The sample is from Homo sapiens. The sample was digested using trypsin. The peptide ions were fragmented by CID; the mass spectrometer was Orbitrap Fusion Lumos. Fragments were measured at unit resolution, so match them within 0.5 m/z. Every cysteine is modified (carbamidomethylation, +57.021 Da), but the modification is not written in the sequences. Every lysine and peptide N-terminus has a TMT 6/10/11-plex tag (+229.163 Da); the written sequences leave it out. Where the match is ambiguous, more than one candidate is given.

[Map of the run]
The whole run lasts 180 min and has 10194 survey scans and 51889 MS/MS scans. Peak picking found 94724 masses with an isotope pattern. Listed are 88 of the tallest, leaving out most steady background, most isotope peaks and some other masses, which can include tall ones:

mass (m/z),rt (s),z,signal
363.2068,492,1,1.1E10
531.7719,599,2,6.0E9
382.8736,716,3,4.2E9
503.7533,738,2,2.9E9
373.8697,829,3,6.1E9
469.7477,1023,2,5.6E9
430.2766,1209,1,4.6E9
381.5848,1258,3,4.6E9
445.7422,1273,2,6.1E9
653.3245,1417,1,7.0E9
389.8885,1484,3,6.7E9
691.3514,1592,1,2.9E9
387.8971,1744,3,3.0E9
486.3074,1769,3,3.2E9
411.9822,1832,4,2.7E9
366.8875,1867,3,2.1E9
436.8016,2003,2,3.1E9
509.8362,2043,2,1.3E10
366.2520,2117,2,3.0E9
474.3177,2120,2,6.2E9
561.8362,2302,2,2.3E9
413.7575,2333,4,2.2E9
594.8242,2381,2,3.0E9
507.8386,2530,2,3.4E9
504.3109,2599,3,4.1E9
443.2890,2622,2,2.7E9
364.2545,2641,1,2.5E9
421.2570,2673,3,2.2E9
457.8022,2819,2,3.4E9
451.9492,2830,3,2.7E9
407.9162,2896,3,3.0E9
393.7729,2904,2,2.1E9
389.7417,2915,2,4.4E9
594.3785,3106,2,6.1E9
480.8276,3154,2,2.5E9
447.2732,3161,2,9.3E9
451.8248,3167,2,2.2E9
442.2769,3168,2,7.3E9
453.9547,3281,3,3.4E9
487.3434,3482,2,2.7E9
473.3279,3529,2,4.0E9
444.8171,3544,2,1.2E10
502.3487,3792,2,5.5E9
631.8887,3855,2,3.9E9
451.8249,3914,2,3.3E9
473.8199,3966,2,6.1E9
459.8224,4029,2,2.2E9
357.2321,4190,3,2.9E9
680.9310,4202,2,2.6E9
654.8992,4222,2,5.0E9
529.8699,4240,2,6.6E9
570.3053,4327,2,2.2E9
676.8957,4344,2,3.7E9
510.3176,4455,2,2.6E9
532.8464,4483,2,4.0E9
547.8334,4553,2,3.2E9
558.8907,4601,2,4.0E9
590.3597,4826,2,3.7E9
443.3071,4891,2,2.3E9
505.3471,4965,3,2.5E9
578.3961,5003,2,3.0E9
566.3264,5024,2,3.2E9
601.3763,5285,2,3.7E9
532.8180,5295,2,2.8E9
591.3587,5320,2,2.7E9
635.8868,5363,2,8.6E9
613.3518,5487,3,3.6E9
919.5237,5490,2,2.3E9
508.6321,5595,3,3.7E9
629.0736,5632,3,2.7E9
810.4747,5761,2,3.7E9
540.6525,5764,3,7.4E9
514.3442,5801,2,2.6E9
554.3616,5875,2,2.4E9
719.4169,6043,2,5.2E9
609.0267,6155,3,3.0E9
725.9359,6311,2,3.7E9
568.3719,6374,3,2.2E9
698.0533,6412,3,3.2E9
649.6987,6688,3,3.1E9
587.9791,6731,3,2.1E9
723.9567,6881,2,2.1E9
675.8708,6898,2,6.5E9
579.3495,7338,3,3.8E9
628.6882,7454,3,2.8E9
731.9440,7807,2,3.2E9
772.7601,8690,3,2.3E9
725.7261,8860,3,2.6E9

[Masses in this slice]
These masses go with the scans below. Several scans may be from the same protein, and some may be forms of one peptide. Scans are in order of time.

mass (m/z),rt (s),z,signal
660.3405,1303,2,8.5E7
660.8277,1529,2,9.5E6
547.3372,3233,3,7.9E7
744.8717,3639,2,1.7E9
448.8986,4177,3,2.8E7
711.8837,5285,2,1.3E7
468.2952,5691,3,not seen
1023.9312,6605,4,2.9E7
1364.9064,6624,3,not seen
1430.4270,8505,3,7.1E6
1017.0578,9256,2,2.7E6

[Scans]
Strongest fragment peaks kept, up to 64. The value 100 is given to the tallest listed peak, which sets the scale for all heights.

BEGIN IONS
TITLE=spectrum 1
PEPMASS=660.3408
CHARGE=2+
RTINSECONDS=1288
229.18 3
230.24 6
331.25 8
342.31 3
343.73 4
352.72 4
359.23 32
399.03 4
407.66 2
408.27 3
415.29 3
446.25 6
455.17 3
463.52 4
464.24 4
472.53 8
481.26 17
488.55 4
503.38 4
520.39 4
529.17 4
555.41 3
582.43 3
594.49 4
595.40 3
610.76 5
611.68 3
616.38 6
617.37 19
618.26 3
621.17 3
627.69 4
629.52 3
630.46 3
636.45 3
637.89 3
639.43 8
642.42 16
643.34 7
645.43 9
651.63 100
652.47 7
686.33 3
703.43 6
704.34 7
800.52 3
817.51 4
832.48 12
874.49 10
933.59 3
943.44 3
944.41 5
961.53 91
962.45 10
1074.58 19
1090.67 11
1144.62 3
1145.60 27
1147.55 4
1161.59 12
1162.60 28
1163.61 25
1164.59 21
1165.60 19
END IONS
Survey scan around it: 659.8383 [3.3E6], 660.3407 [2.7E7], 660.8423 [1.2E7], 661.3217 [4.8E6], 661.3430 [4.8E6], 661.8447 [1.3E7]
Assigned peaks:
m/z 616.38: y5
m/z 703.43: y6
m/z 817.51: y7
m/z 874.49: y8
m/z 961.53: y9
m/z 481.26: y9(2+)
m/z 446.25: b2
m/z 503.38: b3
m/z 617.37: b4
m/z 704.34: b5
m/z 832.48: b6
m/z 1074.58: b8
m/z 1145.60: b9
m/z 229.18: y2-17
m/z 342.31: y3-17
m/z 800.52: y7-17
m/z 331.25: a1
m/z 359.23: b1 or y3
m/z 651.63: p-18(2+)
m/z 618.26: b4 iso1
m/z 962.45: y9 iso1
Possible identities:
1. ESGNSQELAR - very strong, 99%

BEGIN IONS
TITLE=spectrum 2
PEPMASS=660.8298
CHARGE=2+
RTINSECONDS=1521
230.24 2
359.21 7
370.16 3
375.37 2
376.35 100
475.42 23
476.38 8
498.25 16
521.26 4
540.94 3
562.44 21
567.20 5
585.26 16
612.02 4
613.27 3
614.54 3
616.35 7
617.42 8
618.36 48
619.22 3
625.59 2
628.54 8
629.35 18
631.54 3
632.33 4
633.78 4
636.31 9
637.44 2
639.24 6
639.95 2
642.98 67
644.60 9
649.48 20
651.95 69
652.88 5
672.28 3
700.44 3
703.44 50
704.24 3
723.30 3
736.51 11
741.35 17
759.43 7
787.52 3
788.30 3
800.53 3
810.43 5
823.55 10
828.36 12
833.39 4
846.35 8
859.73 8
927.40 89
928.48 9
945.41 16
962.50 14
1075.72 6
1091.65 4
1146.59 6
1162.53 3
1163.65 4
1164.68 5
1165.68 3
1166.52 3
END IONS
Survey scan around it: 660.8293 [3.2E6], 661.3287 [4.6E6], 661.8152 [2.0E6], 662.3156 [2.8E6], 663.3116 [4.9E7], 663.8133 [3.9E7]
Assigned peaks:
m/z 616.35: y5
m/z 703.44: y6
m/z 618.36: b4
m/z 833.39: b6
m/z 1075.72: b8
m/z 1146.59: b9
m/z 800.53: y7-18
m/z 475.42: a3
m/z 945.41: b7-17 or y9-17
m/z 962.50: y9 or b7
m/z 651.95: p-18(2+)
m/z 619.22: b4 iso1
m/z 704.24: y6 iso1
Possible identities:
1. ESGN[+0.9840]SQELAR - very weak, 30%
2. something else - moderate, 70%

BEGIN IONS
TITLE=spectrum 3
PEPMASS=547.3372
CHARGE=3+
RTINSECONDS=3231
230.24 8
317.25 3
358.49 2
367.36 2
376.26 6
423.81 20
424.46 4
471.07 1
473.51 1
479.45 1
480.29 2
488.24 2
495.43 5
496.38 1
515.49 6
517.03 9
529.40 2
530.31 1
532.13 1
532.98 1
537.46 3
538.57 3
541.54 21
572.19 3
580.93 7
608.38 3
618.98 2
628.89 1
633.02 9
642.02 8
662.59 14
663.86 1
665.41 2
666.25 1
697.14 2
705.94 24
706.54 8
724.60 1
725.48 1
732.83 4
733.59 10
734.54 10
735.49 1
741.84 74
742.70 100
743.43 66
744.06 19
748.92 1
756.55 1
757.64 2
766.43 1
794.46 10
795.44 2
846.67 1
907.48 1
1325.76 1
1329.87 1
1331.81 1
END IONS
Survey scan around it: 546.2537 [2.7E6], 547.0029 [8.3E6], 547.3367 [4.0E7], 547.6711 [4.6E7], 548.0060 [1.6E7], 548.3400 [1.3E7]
Assigned peaks:
m/z 376.26: y1
m/z 733.59: y2
m/z 423.81: y3(2+)
m/z 488.24: y4(2+)
m/z 517.03: y5(2+)
m/z 580.93: y6(2+)
m/z 662.59: y7(2+)
m/z 317.25: b1
m/z 608.38: b3
m/z 665.41: b4
m/z 794.46: b5
m/z 633.02: b7(2+)
m/z 541.54: p-18(3+)
m/z 666.25: b4 iso1
m/z 795.44: b5 iso1
Possible identities:
1. SYQGELKK - very strong, 99%

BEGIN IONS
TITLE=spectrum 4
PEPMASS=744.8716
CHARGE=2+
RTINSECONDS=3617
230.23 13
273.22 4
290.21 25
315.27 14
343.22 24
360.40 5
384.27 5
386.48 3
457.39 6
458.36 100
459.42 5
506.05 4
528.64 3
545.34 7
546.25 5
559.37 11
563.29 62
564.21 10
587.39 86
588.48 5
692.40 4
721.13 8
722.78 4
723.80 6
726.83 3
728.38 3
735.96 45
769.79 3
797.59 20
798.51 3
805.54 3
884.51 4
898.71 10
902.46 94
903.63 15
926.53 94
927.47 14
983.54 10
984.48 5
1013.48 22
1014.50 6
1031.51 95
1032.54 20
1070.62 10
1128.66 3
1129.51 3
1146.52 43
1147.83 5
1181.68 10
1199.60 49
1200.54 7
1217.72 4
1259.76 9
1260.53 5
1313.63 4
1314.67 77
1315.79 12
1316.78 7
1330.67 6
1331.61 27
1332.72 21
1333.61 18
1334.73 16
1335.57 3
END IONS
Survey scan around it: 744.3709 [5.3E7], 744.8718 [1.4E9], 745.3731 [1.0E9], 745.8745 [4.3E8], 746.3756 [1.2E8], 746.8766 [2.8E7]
Assigned peaks:
m/z 290.21: y2
m/z 563.29: y5
m/z 692.40: y6
m/z 805.54: y7
m/z 902.46: y8
m/z 1031.51: y9
m/z 1146.52: y10
m/z 343.22: b1
m/z 458.36: b2
m/z 587.39: b3
m/z 797.59: b5
m/z 926.53: b6
m/z 983.54: b7
m/z 1070.62: b8
m/z 1199.60: b9
m/z 1314.67: b10
m/z 545.34: y5-18
m/z 884.51: y8-18
m/z 1013.48: y9-18
m/z 1128.66: y10-18
m/z 1129.51: y10-17
m/z 1181.68: b9-18
m/z 315.27: a1
m/z 559.37: a3
m/z 735.96: p-18(2+)
m/z 459.42: b2 iso1
m/z 564.21: y5 iso1
m/z 588.48: b3 iso1
m/z 798.51: b5 iso1
m/z 903.63: y8 iso1
m/z 927.47: b6 iso1
m/z 984.48: b7 iso1
m/z 1032.54: y9 iso1
m/z 1200.54: b9 iso1
m/z 1315.79: b10 iso1
Possible identities:
1. IDEPLEGSEDR - very strong, 99%

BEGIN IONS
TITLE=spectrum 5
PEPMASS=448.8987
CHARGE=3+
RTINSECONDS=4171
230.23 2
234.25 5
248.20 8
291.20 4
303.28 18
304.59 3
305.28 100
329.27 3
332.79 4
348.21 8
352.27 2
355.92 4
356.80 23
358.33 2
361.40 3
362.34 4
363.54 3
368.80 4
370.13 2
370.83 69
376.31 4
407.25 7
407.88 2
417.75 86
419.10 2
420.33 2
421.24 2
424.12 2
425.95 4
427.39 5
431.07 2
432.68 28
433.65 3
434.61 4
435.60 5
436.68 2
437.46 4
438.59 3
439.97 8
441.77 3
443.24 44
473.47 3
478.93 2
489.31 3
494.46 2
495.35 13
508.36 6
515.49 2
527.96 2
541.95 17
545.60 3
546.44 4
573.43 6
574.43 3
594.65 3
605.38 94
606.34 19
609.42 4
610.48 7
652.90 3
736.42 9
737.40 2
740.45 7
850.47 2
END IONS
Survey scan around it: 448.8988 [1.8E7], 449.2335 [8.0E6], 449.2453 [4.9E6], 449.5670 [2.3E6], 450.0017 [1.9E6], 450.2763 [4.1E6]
Assigned peaks:
m/z 508.36: y3
m/z 605.38: y4
m/z 303.28: y4(2+)
m/z 736.42: y5
m/z 368.80: y5(2+)
m/z 850.47: y6
m/z 358.33: b1
m/z 495.35: b2
m/z 609.42: b3
m/z 305.28: b3(2+)
m/z 740.45: b4
m/z 370.83: b4(2+)
m/z 443.24: p-18(3+)
m/z 606.34: y4 iso1
m/z 737.40: y5 iso1
Possible identities:
1. QHNMPFWR - very strong, 98%

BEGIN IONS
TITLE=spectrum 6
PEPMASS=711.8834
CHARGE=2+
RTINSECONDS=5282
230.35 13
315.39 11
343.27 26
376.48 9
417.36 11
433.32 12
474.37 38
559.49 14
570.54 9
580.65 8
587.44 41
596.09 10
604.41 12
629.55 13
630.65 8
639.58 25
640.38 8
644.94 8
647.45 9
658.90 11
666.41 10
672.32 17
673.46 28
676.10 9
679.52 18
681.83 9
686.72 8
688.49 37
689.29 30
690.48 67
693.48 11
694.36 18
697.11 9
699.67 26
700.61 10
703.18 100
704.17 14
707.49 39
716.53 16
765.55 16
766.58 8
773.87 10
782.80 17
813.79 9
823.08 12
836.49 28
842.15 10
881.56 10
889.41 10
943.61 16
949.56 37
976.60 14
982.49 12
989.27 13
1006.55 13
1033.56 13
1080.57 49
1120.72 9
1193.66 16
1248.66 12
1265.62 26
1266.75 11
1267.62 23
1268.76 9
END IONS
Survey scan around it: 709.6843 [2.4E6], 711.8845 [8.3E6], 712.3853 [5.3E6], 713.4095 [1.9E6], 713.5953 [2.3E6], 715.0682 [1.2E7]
Assigned peaks:
m/z 707.49: y6
m/z 836.49: y7
m/z 949.56: y8
m/z 1080.57: y9
m/z 343.27: b1
m/z 474.37: b2
m/z 587.44: b3
m/z 716.53: b4
m/z 976.60: b6
m/z 1033.56: b7
m/z 1120.72: b8
m/z 1248.66: b9
m/z 315.39: a1
m/z 559.49: a3
m/z 688.49: a4
m/z 703.18: p-18(2+)
Possible identities:
1. LMLEPYGSQR - very strong, 99%

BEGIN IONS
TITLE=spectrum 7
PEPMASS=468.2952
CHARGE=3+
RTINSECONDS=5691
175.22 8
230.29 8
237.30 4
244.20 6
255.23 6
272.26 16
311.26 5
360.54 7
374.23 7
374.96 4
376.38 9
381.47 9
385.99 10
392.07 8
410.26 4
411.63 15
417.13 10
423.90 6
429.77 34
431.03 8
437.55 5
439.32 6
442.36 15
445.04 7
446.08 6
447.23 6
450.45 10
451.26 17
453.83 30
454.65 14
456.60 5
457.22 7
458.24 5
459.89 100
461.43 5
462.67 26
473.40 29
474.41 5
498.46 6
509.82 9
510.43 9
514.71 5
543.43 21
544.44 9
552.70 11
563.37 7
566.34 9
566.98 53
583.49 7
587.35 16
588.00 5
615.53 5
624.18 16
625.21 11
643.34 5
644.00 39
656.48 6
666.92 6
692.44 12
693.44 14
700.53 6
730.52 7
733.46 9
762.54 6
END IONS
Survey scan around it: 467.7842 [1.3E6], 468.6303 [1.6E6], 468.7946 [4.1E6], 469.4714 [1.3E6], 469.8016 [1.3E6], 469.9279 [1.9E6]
Assigned peaks:
m/z 175.22: y1
m/z 442.36: y4
m/z 543.43: y5
m/z 656.48: y6
m/z 431.03: b5(2+)
m/z 566.34: b8(2+)
m/z 730.52: b4-17
m/z 272.26: y2 or y5(2+)
m/z 462.67: p-18(3+)
m/z 544.44: y5 iso1
Possible identities:
1. RTLFITGLPR - very strong, 99%

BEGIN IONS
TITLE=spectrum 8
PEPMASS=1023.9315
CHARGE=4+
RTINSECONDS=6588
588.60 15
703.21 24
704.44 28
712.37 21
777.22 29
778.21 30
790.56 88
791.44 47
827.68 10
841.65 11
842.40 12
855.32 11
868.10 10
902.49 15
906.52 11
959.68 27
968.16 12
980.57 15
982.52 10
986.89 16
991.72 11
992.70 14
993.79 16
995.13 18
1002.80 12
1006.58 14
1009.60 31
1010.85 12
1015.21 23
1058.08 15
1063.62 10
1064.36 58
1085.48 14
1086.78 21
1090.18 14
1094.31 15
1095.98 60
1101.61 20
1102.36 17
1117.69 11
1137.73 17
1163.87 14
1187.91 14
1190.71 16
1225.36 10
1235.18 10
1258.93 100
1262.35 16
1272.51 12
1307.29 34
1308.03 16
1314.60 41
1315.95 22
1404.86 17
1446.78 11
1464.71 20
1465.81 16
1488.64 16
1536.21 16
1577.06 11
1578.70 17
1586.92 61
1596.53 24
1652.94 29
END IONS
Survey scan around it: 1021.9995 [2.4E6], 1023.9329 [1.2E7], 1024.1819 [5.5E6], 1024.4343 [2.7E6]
Assigned peaks:
m/z 588.60: y4
m/z 790.56: y6
m/z 1464.71: y12
m/z 1009.60: b7
m/z 712.37: b11(2+)
m/z 777.22: b12(2+)
m/z 841.65: b13(2+)
m/z 1314.60: b21(2+)
m/z 1101.61: y9-18
m/z 791.44: y6 iso1
m/z 1465.81: y12 iso1
Possible identities:
1. TVAQQHDEDGIEEEDDDDDEIDDDDTISDWNLR picked at isotope +1 - weak, 60%
2. something else - weak, 40%

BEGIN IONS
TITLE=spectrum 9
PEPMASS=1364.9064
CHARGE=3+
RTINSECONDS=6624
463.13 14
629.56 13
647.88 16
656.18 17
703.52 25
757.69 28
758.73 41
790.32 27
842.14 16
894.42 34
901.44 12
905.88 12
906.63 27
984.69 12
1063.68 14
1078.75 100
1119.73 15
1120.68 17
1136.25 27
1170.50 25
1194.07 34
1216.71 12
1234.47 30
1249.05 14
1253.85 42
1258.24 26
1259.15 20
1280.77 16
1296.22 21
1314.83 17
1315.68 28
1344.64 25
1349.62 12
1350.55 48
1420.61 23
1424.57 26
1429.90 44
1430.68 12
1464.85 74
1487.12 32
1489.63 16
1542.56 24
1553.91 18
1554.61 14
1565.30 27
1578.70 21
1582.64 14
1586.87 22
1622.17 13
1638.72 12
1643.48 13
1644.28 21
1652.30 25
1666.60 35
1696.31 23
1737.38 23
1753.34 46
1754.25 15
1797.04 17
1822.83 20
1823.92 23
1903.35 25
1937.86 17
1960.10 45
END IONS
Assigned peaks:
m/z 703.52: y5
m/z 790.32: y6
m/z 1119.73: y9
m/z 1234.47: y10
m/z 1349.62: y11
m/z 1464.85: y12
m/z 1542.56: y26(2+)
m/z 1797.04: y30(2+)
m/z 656.18: b10(2+)
m/z 1424.57: b11
m/z 842.14: b13(2+)
m/z 906.63: b14(2+)
m/z 1078.75: b17(2+)
m/z 1136.25: b18(2+)
m/z 1194.07: b19(2+)
m/z 1314.83: b21(2+)
m/z 1429.90: b23(2+)
m/z 1652.30: b27(2+)
m/z 1753.34: b29(2+)
m/z 1903.35: b31(2+)
m/z 1960.10: b32(2+)
Possible identities:
1. TVAQQ[+0.9840]HDEDGIEEEDDDDDEIDDDDTISDWNLR - weak, 40%
2. TVAQQHDEDGIEEEDDDDDEIDDDDTISDWNLR picked at isotope +1 - very weak, 10%
3. TVAQ[+0.9840]QHDEDGIEEEDDDDDEIDDDDTISDWNLR - very weak, 10%
4. something else - weak, 40%

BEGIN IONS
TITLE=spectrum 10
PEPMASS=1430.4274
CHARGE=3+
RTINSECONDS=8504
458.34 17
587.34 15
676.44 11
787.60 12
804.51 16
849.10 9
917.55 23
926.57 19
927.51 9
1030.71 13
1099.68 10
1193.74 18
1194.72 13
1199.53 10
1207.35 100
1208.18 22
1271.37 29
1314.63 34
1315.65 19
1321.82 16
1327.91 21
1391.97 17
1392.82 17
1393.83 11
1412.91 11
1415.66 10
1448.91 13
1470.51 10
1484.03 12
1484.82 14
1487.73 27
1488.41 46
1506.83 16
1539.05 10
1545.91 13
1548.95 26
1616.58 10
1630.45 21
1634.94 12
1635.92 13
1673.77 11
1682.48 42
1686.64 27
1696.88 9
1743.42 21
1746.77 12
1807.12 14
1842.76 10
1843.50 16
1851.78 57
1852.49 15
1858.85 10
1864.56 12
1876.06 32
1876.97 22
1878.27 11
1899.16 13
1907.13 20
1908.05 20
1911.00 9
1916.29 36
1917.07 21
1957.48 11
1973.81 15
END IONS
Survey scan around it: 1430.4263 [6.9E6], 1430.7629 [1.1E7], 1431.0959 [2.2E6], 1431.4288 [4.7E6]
Assigned peaks:
m/z 676.44: y4
m/z 804.51: y5
m/z 917.55: y6
m/z 1030.71: y7
m/z 1193.74: y8
m/z 1321.82: y9
m/z 1392.82: y10
m/z 1506.83: y11
m/z 1635.92: y12
m/z 1488.41: y24(2+)
m/z 1545.91: y25(2+)
m/z 1682.48: y28(2+)
m/z 1746.77: y29(2+)
m/z 1851.78: y31(2+)
m/z 1916.29: y32(2+)
m/z 458.34: b2
m/z 587.34: b3
m/z 926.57: b6
m/z 1199.53: b9
m/z 1314.63: b10
m/z 1696.88: b13
m/z 849.10: b13(2+)
m/z 1911.00: b15
m/z 1207.35: b20(2+)
m/z 1271.37: b21(2+)
m/z 1327.91: b22(2+)
m/z 1484.82: b25(2+)
m/z 1548.95: b26(2+)
m/z 1630.45: b27(2+)
m/z 1743.42: b29(2+)
m/z 1864.56: b31(2+)
m/z 1957.48: b33(2+)
m/z 1899.16: b32-18(2+)
m/z 927.51: b6 iso1
m/z 1194.72: y8 iso1
m/z 1315.65: b10 iso1
m/z 1393.83: y10 iso1
Possible identities:
1. IDEPLEGSEDRIITITGTQDQIQ[+0.9840]NAQYLLQNSVK - very weak, 30%
2. IDEPLEGSEDRIITITGTQDQ[+0.9840]IQNAQYLLQNSVK - very weak, 25%
3. IDEPLEGSEDRIITITGTQ[+0.9840]DQIQNAQYLLQNSVK - very weak, 25%
4. IDEPLEGSEDRIITITGTQDQIQN[+0.9840]AQYLLQNSVK - very weak, 10%
Localization is not certain.

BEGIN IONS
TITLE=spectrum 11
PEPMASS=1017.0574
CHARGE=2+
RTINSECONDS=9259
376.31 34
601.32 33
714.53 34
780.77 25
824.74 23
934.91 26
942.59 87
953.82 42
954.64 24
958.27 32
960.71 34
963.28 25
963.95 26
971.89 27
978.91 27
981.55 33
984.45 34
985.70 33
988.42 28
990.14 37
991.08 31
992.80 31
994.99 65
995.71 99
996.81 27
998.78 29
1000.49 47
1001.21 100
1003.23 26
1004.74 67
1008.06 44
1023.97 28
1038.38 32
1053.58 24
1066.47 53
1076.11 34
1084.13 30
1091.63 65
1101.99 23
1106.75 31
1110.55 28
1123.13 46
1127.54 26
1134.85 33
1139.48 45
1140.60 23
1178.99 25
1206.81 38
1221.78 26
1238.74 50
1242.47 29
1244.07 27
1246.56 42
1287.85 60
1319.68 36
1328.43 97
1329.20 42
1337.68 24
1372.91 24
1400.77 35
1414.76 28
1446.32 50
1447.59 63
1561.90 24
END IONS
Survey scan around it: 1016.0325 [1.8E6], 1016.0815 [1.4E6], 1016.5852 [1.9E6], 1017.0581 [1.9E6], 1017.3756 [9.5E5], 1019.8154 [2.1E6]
Assigned peaks:
m/z 1004.74: y9
m/z 1091.63: y10
m/z 1206.81: y11
m/z 1319.68: y12
m/z 1561.90: y14
m/z 601.32: b3
m/z 714.53: b4
m/z 942.59: b6
m/z 1400.77: b11
m/z 1414.76: y13-18
m/z 1008.06: p-18(2+)
Possible identities:
1. LEELIDSLGSNPFLTR - strong, 90%

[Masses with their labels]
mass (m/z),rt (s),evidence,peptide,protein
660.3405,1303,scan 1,ESGNSQELAR,METTL16
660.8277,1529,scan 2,ESGN[+0.9840]SQELAR (only a guess),"METTL16, if the peptide is right"
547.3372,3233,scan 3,SYQGELKK,GFM1
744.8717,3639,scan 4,IDEPLEGSEDR,HNRNPK
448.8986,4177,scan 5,QHNMPFWR,EYA3 (or a close relative)
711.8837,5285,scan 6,LMLEPYGSQR,MED13
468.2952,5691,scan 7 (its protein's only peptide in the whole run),RTLFITGLPR,TMEM63A (rests on one peptide)
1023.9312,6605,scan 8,TVAQQHDEDGIEEEDDDDDEIDDDDTISDWNLR picked at isotope +1 (uncertain),"TNPO1, if the peptide is right"
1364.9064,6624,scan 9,TVAQQ[+0.9840]HDEDGIEEEDDDDDEIDDDDTISDWNLR (only a guess),"TNPO1, if the peptide is right"
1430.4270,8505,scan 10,IDEPLEGSEDRIITITGTQDQIQ[+0.9840]NAQYLLQNSVK (site uncertain),HNRNPK
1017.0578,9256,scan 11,LEELIDSLGSNPFLTR,HAUS6

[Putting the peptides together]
- Scans 4 and 10: 2 peptides of Heterogeneous nuclear ribonucleoprotein K (HNRNPK, P61978). These scans cover residues 423-456 of its 463 residues.